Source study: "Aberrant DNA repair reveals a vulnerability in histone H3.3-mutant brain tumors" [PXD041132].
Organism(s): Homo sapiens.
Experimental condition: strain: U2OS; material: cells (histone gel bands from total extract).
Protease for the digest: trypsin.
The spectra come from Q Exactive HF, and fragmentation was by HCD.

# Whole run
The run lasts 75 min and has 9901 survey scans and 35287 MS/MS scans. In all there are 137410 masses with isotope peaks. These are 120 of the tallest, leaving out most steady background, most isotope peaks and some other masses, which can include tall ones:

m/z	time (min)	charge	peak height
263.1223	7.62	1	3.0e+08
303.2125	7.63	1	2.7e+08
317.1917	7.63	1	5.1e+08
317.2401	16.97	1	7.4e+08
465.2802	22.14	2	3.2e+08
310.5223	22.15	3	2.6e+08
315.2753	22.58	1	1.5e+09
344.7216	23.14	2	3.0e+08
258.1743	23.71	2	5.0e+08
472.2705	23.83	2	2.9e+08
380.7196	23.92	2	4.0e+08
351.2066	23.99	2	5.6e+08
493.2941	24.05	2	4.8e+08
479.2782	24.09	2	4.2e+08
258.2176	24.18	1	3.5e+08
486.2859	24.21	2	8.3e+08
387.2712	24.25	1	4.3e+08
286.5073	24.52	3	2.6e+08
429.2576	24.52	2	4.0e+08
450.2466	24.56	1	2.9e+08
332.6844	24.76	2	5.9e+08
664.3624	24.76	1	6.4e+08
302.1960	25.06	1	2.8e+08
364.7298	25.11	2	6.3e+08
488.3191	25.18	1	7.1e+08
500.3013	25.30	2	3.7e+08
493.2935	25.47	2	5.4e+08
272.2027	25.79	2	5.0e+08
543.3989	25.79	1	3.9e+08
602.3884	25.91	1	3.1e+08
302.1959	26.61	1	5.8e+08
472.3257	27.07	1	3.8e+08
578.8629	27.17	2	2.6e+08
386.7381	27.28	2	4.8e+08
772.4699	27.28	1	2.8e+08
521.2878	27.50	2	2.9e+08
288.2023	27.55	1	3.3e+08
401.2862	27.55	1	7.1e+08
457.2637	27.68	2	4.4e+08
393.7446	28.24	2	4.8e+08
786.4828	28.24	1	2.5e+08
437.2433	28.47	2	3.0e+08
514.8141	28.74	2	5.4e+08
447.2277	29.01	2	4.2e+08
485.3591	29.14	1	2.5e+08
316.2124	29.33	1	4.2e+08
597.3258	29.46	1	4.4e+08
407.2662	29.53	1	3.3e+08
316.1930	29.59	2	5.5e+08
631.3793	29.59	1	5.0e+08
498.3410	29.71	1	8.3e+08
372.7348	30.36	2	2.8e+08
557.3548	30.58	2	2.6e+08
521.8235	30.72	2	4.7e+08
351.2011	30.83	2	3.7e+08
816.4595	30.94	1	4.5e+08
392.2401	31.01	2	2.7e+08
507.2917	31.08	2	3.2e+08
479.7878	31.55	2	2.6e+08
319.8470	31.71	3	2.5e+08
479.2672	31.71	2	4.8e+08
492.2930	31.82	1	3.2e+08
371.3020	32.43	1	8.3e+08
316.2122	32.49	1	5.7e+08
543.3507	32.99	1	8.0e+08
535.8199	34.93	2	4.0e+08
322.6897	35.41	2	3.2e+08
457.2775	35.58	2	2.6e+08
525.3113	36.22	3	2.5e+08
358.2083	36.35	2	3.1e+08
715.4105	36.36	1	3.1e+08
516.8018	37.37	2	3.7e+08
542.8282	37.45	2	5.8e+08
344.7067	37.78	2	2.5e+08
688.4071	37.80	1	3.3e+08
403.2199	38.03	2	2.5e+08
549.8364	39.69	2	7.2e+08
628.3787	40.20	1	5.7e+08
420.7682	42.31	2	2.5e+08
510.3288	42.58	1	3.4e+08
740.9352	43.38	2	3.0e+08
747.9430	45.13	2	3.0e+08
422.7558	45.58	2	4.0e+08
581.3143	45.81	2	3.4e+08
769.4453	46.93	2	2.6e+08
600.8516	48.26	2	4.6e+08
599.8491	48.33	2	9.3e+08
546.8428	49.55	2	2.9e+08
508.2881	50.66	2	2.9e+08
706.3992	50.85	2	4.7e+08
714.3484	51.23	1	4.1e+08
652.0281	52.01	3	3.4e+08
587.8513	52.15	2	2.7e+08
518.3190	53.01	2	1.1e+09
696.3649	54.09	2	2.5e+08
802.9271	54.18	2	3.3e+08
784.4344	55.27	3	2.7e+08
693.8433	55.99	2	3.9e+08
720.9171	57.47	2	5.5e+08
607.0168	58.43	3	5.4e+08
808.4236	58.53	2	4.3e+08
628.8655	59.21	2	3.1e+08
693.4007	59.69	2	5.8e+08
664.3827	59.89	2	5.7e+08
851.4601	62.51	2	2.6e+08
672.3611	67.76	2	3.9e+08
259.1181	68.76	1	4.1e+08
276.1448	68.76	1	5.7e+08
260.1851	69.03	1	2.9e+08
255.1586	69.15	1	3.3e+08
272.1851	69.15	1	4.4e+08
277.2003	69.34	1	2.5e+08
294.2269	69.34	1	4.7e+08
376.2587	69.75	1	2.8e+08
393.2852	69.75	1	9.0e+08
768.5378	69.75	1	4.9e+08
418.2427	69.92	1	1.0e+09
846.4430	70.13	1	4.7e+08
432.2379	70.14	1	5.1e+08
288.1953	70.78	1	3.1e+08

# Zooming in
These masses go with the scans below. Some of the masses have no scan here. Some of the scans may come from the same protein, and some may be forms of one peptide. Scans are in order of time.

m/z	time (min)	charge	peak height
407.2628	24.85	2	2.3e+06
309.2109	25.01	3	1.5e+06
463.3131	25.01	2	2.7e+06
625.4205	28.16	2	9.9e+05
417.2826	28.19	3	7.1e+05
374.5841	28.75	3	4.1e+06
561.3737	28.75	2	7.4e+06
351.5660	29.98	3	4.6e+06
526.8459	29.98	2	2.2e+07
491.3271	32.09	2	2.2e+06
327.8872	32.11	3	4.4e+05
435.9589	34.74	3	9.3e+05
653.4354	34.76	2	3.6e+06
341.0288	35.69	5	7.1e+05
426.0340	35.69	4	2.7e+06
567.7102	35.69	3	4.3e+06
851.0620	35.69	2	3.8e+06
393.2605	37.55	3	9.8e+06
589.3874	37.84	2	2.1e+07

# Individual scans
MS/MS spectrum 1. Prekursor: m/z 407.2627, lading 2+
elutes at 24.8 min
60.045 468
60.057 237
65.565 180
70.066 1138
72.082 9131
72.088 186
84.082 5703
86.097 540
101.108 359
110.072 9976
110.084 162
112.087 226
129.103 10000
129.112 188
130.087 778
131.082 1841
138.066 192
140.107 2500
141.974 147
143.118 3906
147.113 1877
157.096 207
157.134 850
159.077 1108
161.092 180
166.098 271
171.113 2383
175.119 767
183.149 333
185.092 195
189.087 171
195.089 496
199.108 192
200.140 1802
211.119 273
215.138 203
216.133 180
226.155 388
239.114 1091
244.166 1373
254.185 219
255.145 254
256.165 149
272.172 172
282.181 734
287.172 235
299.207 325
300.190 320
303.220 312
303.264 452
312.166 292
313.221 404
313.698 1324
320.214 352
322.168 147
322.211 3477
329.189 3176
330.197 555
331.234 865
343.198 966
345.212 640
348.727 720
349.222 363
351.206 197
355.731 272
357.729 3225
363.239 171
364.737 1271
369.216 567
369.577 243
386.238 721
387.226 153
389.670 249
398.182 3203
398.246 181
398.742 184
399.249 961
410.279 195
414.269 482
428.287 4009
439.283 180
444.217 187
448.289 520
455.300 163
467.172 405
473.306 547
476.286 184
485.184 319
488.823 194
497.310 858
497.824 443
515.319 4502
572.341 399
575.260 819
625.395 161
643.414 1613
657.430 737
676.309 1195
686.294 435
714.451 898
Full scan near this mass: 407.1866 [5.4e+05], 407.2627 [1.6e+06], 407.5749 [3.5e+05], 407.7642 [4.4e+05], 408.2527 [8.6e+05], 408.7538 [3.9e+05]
Putative peptide: VAKSPK(+56.03)K (confidence 0.90)
Peak labels:
| m/z | ion |
|---|---|
| 129.103 | y1-H2O |
| 72.082 | V immonium |
| 84.082 | K-NH3 immonium |
| 515.319 | y4 |
| 428.287 | y3 |
| 143.118 | a2 |
| 322.211 | y5 2+ |
| 357.729 | y6 2+ |
| 171.113 | b2 |
| 147.113 | y1 |
| 643.414 | y5 |
| 313.698 | y5-NH3 2+ |
| 70.066 | P immonium |
| 714.451 | y6 |
| 331.234 | y2 |
| 497.310 | y4-H2O |
| 130.087 | y1-NH3 |
| 282.181 | b3-NH3 |
| 386.238 | b4 |
| 348.727 | y6-H2O 2+ |
| 369.216 | b4-NH3 |
| 60.045 | S immonium |
| 313.221 | y2-H2O |
| 101.108 | K immonium |
| 299.207 | b3 |
| 287.172 | AKS internal |
| 410.279 | y3-H2O |

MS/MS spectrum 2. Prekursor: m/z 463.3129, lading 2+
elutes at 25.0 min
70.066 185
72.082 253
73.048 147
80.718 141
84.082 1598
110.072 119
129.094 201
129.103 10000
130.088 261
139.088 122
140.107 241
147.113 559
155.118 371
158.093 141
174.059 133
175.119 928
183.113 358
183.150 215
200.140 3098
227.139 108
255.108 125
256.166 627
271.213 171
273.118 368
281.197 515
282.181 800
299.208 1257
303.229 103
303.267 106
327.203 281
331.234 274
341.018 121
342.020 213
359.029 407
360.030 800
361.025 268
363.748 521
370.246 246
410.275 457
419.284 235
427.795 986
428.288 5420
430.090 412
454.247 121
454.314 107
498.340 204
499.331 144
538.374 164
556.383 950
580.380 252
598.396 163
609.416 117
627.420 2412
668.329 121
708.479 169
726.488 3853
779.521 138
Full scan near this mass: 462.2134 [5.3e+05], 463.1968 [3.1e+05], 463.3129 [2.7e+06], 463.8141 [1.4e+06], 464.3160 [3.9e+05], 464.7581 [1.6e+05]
Putative peptide: AKVAKPK(+56.03)K (confidence 0.90)
Peak labels:
| m/z | ion |
|---|---|
| 129.103 | y1-H2O |
| 428.288 | y3 |
| 726.488 | y6 |
| 200.140 | b2 |
| 627.420 | y5 |
| 84.082 | K-NH3 immonium |
| 299.208 | b3 |
| 427.795 | y7 2+ |
| 556.383 | y4 |
| 282.181 | b3-NH3 |
| 147.113 | y1 |
| 363.748 | y6 2+ |
| 281.197 | b3-H2O |
| 410.275 | y3-H2O |
| 183.113 | b2-NH3 |
| 331.234 | y2 |
| 130.088 | y1-NH3 |
| 72.082 | V immonium |
| 370.246 | b4 |
| 419.284 | y7-NH3 2+ |
| 498.340 | b5 |
| 70.066 | P immonium |
| 271.213 | a3 |
| 538.374 | y4-H2O |
| 779.521 | b7 |

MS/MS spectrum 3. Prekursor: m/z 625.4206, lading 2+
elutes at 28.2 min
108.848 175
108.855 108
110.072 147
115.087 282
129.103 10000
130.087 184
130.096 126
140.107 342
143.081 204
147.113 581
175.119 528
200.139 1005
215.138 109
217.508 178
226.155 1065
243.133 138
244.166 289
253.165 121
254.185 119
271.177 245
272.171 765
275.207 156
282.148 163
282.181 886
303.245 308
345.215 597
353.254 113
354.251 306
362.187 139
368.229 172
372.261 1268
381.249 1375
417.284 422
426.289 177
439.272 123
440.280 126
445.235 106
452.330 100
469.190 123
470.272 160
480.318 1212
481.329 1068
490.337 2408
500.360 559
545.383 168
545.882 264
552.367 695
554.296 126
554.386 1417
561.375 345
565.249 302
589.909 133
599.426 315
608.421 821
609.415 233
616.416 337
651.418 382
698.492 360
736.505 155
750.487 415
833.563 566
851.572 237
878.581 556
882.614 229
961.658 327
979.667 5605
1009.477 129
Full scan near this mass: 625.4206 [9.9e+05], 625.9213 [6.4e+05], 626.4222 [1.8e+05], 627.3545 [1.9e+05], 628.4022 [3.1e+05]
Putative peptide: AAKPK(+56.03)VVKPKK (confidence 0.90)
Peak labels:
| m/z | ion |
|---|---|
| 129.103 | y1-H2O |
| 979.667 | y8 |
| 490.337 | y8 2+ |
| 554.386 | y9 2+ |
| 381.249 | PK(+56.03)V internal |
| 372.261 | y3 |
| 480.318 | PK(+56.03)VV internal |
| 552.367 | b10 2+ |
| 147.113 | y1 |
| 500.360 | y4 |
| 878.581 | b8 |
| 750.487 | b7 |
| 651.418 | b6 |
| 698.492 | y6 |
| 616.416 | precursor-H2O 2+ |
| 599.426 | y5 |
| 354.251 | y3-H2O |
| 115.087 | a2 |
| 271.177 | b3 |
| 882.614 | y7 |
| 143.081 | b2 |
| 130.087 | y1-NH3 |
| 368.229 | b4 |
| 275.207 | y2 |
| 589.909 | y10 2+ |
| 253.165 | b3-H2O |

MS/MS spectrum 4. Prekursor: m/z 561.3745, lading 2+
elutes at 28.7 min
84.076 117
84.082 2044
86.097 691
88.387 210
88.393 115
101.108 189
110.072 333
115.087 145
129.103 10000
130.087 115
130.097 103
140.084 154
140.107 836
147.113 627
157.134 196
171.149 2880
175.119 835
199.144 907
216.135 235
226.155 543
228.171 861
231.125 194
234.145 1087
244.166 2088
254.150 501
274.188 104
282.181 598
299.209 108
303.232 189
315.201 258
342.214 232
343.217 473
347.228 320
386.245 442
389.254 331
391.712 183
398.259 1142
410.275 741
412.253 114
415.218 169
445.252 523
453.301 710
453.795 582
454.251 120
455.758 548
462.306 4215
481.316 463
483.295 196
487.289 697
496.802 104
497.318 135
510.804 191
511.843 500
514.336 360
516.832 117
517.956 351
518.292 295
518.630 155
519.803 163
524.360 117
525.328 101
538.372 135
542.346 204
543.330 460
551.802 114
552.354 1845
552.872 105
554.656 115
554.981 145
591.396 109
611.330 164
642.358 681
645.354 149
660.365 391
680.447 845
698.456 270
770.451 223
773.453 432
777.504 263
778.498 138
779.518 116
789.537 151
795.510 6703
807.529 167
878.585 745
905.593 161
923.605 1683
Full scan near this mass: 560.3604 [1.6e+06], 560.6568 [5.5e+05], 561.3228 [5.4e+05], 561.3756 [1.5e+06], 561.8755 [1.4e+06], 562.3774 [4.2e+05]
Putative peptide: VVKPK(+56.03)KAAPK (confidence 0.85)
Peak labels:
| m/z | ion |
|---|---|
| 129.103 | y1-H2O |
| 795.510 | y7 |
| 462.306 | y8 2+ |
| 171.149 | a2 |
| 244.166 | y2 |
| 84.082 | K-NH3 immonium |
| 552.354 | PK(+56.03)KAA internal |
| 923.605 | y8 |
| 398.259 | y7 2+ |
| 199.144 | b2 |
| 228.171 | VK internal |
| 878.585 | b8 |
| 410.275 | KPK(+56.03) internal |
| 147.113 | y1 |
| 282.181 | PK(+56.03) internal |
| 453.795 | y8-NH3 2+ |
| 226.155 | y2-H2O |
| 511.843 | y9 2+ |
| 481.316 | PK(+56.03)KA internal |
| 514.336 | y5 |
| 698.456 | y6 |
| 315.201 | y3 |
| 101.108 | K immonium |
| 789.537 | b7-H2O |
| 538.372 | KPK(+56.03)K internal |
| 130.087 | y1-NH3 |

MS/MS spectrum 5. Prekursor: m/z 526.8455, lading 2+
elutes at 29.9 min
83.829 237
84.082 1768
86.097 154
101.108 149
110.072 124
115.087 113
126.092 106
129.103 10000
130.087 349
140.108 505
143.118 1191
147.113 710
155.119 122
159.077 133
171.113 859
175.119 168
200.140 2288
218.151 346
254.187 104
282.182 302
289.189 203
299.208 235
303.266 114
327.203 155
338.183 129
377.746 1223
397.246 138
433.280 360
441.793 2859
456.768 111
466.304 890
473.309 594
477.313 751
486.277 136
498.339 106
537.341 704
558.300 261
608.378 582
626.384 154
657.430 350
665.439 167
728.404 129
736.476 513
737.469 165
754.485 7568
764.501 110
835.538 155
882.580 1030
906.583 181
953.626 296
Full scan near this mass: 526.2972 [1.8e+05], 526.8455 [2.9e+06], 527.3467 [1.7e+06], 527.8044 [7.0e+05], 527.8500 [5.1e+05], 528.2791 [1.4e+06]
Putative peptide: VAKPK(+56.03)K(+56.03)AAK (confidence 0.90)
Peak labels:
| m/z | ion |
|---|---|
| 129.103 | y1-H2O |
| 754.485 | y6 |
| 441.793 | y7 2+ |
| 200.140 | y2-H2O |
| 84.082 | K-NH3 immonium |
| 377.746 | y6 2+ |
| 143.118 | a2 |
| 882.580 | y7 |
| 466.304 | PK(+56.03)K(+56.03) internal |
| 171.113 | b2 |
| 477.313 | y8 2+ |
| 147.113 | y1 |
| 537.341 | PK(+56.03)K(+56.03)A internal |
| 473.309 | y4 |
| 608.378 | PK(+56.03)K(+56.03)AA internal |
| 433.280 | y7-NH3 2+ |
| 657.430 | y5 |
| 130.087 | y1-NH3 |
| 218.151 | y2 |
| 282.182 | b3-NH3 |
| 953.626 | y8 |
| 299.208 | b3 |
| 289.189 | y3 |
| 906.583 | b8 |
| 835.538 | b7 |
| 327.203 | K(+56.03)AA internal |
| 101.108 | K immonium |
| 764.501 | b6 |

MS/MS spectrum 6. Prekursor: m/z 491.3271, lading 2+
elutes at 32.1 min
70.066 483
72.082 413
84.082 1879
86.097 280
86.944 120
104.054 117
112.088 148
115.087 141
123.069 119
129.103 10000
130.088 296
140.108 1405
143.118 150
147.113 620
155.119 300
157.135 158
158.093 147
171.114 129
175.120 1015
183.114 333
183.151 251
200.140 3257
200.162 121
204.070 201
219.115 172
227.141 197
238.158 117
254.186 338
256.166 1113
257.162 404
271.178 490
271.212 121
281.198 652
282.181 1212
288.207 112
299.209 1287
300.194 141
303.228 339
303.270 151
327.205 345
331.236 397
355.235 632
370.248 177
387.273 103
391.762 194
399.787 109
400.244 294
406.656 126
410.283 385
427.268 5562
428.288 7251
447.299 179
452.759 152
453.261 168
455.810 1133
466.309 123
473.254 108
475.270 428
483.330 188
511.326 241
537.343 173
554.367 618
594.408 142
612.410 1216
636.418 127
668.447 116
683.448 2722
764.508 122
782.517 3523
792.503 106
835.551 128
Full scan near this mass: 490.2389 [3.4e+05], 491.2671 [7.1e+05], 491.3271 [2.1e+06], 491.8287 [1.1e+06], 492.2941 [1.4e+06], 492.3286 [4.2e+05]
Against scan 2, this peptide measures about 56.03 Da heavier. The peaks in common include scan 2's b2, b3, b4, y1, y2 and y3. Shifted by that mass: scan 2's b5 to 554.367, b7 to 835.551, y4 to 612.410, y5 to 683.448, y6 to 782.517.
Putative peptide: AKVAK(+56.03)PK(+56.03)K (confidence 0.90)
Peak labels:
| m/z | ion |
|---|---|
| 129.103 | y1-H2O |
| 428.288 | y3 |
| 782.517 | y6 |
| 200.140 | b2 |
| 683.448 | y5 |
| 84.082 | K-NH3 immonium |
| 299.209 | b3 |
| 612.410 | y4 |
| 282.181 | b3-NH3 |
| 455.810 | y7 2+ |
| 256.166 | AK(+56.03) internal |
| 281.198 | b3-H2O |
| 355.235 | VAK(+56.03) internal |
| 147.113 | y1 |
| 554.367 | b5 |
| 70.066 | P immonium |
| 72.082 | V immonium |
| 331.236 | y2 |
| 183.114 | b2-NH3 |
| 130.088 | y1-NH3 |
| 391.762 | y6 2+ |
| 483.330 | KVAK(+56.03) internal |
| 447.299 | y7-NH3 2+ |
| 370.248 | b4 |
| 537.343 | b5-NH3 |
| 143.118 | VA-CO internal |
| 171.114 | VA internal |
| 835.551 | b7 |
| 271.212 | a3 |

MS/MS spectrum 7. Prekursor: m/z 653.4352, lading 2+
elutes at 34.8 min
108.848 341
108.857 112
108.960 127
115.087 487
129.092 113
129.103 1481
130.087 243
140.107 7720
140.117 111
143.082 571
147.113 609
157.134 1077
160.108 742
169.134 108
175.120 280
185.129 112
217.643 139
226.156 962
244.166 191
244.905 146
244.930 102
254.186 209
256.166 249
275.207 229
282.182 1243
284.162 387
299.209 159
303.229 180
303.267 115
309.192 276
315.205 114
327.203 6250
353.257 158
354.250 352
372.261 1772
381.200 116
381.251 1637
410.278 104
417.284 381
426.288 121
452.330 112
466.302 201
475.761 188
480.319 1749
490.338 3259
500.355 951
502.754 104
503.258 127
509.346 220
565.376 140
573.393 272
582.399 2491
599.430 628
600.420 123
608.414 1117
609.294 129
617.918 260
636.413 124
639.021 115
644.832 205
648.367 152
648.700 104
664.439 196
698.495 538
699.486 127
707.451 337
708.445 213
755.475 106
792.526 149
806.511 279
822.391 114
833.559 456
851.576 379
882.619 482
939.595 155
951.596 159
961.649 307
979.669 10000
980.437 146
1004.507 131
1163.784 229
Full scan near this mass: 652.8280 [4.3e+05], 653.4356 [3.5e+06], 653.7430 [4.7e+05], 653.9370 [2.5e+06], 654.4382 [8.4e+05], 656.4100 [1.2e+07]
Against scan 3, this peptide measures about 56.03 Da heavier. Recurring here: scan 3's y2, y3, y4, y5, y6, y7, y8 and y8 2+. Moved by the same mass, divided by the ion's charge: that scan's b3 to 327.203, b6 to 707.451, b7 to 806.511, y9 2+ to 582.399, y10 2+ to 617.918.
Putative peptide: AAK(+56.03)PK(+56.03)VVKPKK (confidence 0.90)
Peak labels:
| m/z | ion |
|---|---|
| 979.669 | y8 |
| 327.203 | b3 |
| 490.338 | y8 2+ |
| 582.399 | y9 2+ |
| 372.261 | y3 |
| 480.319 | PK(+56.03)VV internal |
| 381.251 | PK(+56.03)V internal |
| 129.103 | y1-H2O |
| 282.182 | K(+56.03)P internal |
| 608.414 | PK(+56.03)VVK internal |
| 226.156 | KP internal |
| 500.355 | y4 |
| 599.430 | y5 |
| 147.113 | y1 |
| 143.082 | b2 |
| 698.495 | y6 |
| 115.087 | a2 |
| 882.619 | y7 |
| 354.250 | y3-H2O |
| 707.451 | b6 |
| 806.511 | b7 |
| 309.192 | b3-H2O |
| 617.918 | y10 2+ |
| 256.166 | AK(+56.03) internal |
| 130.087 | y1-NH3 |
| 1163.784 | y9 |
| 275.207 | y2 |
| 254.186 | K(+56.03)P-CO internal |
| 466.302 | K(+56.03)PK(+56.03) internal |
| 299.209 | a3 |
| 565.376 | K(+56.03)PK(+56.03)V internal |

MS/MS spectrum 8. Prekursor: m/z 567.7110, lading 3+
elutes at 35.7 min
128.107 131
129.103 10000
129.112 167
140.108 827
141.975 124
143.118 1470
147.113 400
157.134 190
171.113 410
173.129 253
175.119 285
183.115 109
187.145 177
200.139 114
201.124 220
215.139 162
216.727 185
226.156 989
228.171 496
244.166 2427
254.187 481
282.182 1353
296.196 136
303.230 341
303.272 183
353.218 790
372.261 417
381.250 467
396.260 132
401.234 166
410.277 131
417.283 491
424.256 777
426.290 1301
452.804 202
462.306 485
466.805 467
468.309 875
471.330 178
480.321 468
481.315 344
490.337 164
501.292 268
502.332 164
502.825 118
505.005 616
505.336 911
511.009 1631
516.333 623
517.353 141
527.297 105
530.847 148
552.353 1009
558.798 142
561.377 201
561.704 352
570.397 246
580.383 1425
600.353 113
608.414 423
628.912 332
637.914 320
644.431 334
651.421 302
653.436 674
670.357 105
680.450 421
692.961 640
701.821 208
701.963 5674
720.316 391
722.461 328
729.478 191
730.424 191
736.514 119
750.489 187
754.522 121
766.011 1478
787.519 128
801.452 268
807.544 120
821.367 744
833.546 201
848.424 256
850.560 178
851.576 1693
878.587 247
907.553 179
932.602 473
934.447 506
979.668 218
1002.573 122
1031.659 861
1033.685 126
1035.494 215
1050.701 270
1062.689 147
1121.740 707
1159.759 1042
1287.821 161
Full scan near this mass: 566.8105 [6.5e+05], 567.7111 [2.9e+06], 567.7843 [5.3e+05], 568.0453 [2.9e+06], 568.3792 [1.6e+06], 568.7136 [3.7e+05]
Putative peptide: AVKPK(+56.03)AAKPK(+56.03)VVKPK (confidence 0.90)
Peak labels:
| m/z | ion |
|---|---|
| 129.103 | y1-H2O |
| 701.963 | y12 2+ |
| 244.166 | y2 |
| 851.576 | y7 |
| 511.009 | y13 3+ |
| 766.011 | y13 2+ |
| 143.118 | a2 |
| 580.383 | b5 |
| 282.182 | b3-NH3 |
| 426.290 | y7 2+ |
| 552.353 | PK(+56.03)AAK internal |
| 226.156 | y2-H2O |
| 468.309 | y12 3+ |
| 353.218 | b7-NH3 2+ |
| 424.256 | PK(+56.03)AA internal |
| 1121.740 | y10 |
| 653.436 | y11 2+ |
| 480.321 | PK(+56.03)VV internal |
| 381.250 | PK(+56.03)V internal |
| 608.414 | PK(+56.03)VVK internal |
| 372.261 | y3 |
| 171.113 | b2 |
| 147.113 | y1 |
| 561.704 | precursor-H2O 3+ |
| 481.315 | KPK(+56.03)A internal |
| 722.461 | b7 |
| 651.421 | b6 |
| 1050.701 | y9 |
| 570.397 | y5 |
| 979.668 | y8 |
| 561.377 | y10 2+ |
| 729.478 | b13 2+ |
| 471.330 | y4 |
| 850.560 | b8 |
| 490.337 | y8 2+ |
| 396.260 | b4 |
| 410.277 | KPK(+56.03) internal |
| 1033.685 | y9-NH3 |
| 754.522 | y6 |

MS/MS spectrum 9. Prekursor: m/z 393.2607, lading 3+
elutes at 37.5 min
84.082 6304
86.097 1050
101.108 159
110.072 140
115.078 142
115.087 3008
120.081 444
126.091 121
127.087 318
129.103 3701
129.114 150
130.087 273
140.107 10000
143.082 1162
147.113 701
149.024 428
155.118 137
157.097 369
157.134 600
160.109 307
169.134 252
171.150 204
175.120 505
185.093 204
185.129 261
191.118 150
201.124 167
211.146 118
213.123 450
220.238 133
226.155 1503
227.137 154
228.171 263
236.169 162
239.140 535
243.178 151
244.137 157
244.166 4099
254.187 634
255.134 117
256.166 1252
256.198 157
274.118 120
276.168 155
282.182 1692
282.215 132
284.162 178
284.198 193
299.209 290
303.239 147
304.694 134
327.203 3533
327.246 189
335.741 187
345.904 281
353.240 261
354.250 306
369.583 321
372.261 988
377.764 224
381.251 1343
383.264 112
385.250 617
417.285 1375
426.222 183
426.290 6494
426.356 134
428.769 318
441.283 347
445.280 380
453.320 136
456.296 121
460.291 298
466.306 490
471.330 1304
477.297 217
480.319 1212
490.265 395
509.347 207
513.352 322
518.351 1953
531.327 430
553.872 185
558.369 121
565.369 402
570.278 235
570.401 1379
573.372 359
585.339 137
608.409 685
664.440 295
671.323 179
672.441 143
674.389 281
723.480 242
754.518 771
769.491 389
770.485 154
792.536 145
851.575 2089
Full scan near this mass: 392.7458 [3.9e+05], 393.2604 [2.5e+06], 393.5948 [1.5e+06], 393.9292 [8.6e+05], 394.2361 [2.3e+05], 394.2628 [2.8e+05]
Relative to scan 3, the neutral mass is about 72.07 Da lighter. Recurring here: that scan's b2 and y1. Moved by the same mass, divided by the ion's charge: scan 3's y9 2+ to 518.351 (y8 2+ here), y10 2+ to 553.872 (y9 2+ here).
Putative peptide: AAK(+56.03)PK(+56.03)VVKPK (confidence 0.90)
Peak labels:
| m/z | ion |
|---|---|
| 426.290 | y7 2+ |
| 84.082 | K-NH3 immonium |
| 244.166 | y2 |
| 129.103 | y1-H2O |
| 327.203 | b3 |
| 115.087 | a2 |
| 851.575 | y7 |
| 518.351 | y8 2+ |
| 226.155 | y2-H2O |
| 570.401 | y5 |
| 381.251 | PK(+56.03)V internal |
| 471.330 | y4 |
| 480.319 | PK(+56.03)VV internal |
| 143.082 | b2 |
| 372.261 | y3 |
| 754.518 | y6 |
| 147.113 | y1 |
| 466.306 | K(+56.03)PK(+56.03) internal |
| 565.369 | K(+56.03)PK(+56.03)V internal |
| 369.583 | y9 3+ |
| 354.250 | y3-H2O |
| 299.209 | a3 |
| 345.904 | y8 3+ |
| 130.087 | y1-NH3 |
| 377.764 | y6 2+ |
| 553.872 | y9 2+ |
| 236.169 | y4 2+ |
| 101.108 | K immonium |
| 227.137 | y2-NH3 |
| 453.320 | y4-H2O |
| 304.694 | b5 2+ |
| 383.264 | K(+56.03)VV internal |

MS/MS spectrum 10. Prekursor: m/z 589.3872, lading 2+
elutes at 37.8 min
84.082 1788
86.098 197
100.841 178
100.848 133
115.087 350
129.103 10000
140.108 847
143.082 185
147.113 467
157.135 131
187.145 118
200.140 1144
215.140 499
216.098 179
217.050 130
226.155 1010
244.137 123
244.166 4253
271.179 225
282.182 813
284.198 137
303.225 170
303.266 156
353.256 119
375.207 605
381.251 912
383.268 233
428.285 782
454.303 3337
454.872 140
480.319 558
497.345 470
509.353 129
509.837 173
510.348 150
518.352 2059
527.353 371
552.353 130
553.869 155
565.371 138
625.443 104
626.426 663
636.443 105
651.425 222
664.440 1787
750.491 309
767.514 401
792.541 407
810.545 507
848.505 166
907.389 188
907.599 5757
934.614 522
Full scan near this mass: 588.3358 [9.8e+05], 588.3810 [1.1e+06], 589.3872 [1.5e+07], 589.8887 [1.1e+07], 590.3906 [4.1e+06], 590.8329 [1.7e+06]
The same neutral mass as scan 9, at another charge and at about the same time. A modification may sit on another residue here, which would move the fragments between the two sites. Recurring here: that scan's b2, y1, y2, y8 2+ and y9 2+.
Putative peptide: AAKPK(+56.03)VVK(+56.03)PK (confidence 0.90)
Peak labels:
| m/z | ion |
|---|---|
| 129.103 | y1-H2O |
| 907.599 | y7 |
| 244.166 | y2 |
| 454.303 | y7 2+ |
| 518.352 | y8 2+ |
| 84.082 | K-NH3 immonium |
| 664.440 | PK(+56.03)VVK(+56.03) internal |
| 200.140 | AK internal |
| 226.155 | y2-H2O |
| 381.251 | PK(+56.03)V internal |
| 282.182 | PK(+56.03) internal |
| 428.285 | y3 |
| 626.426 | y5 |
| 480.319 | PK(+56.03)VV internal |
| 934.614 | b8 |
| 810.545 | y6 |
| 147.113 | y1 |
| 527.353 | y4 |
| 115.087 | a2 |
| 750.491 | b7 |
| 383.268 | K(+56.03)VV internal |
| 271.179 | b3 |
| 651.425 | b6 |
| 143.082 | b2 |
| 509.837 | y8-NH3 2+ |
| 553.869 | y9 2+ |
| 284.198 | K(+56.03)V internal |
| 552.353 | b5 |

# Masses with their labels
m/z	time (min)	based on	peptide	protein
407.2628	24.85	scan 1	VAKSPK(+56.03)K	H1-2 (or a close relative)
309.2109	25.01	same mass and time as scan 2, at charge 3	AKVAKPK(+56.03)K	H1-2
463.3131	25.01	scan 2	AKVAKPK(+56.03)K	H1-2
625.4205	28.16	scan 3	AAKPK(+56.03)VVKPKK	H1-2
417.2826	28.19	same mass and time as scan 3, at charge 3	AAKPK(+56.03)VVKPKK	H1-2
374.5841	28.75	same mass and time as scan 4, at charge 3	VVKPK(+56.03)KAAPK	H1-2
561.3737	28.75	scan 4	VVKPK(+56.03)KAAPK	H1-2
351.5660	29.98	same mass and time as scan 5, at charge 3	VAKPK(+56.03)K(+56.03)AAK	H1-2
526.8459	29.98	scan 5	VAKPK(+56.03)K(+56.03)AAK	H1-2
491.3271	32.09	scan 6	AKVAK(+56.03)PK(+56.03)K	H1-2
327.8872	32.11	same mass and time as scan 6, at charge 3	AKVAK(+56.03)PK(+56.03)K	H1-2
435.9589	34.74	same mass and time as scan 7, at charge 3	AAK(+56.03)PK(+56.03)VVKPKK	H1-2
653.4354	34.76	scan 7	AAK(+56.03)PK(+56.03)VVKPKK	H1-2
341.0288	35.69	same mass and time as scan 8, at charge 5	AVKPK(+56.03)AAKPK(+56.03)VVKPK	H1-2
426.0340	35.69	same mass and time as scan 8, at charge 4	AVKPK(+56.03)AAKPK(+56.03)VVKPK	H1-2
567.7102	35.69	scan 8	AVKPK(+56.03)AAKPK(+56.03)VVKPK	H1-2
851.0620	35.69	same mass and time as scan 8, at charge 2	AVKPK(+56.03)AAKPK(+56.03)VVKPK	H1-2
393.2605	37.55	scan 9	AAK(+56.03)PK(+56.03)VVKPK	H1-2
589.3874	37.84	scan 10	AAKPK(+56.03)VVK(+56.03)PK	H1-2

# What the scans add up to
- Scans 1, 2, 3, 4, 5, 6, 7, 8, 9 and 10: 7 peptides of Histone H1.2 (H1-2, P16403). These scans cover residues 170-187 and 192-211 of its 213 residues. 1 of the peptides could also come from a close relative.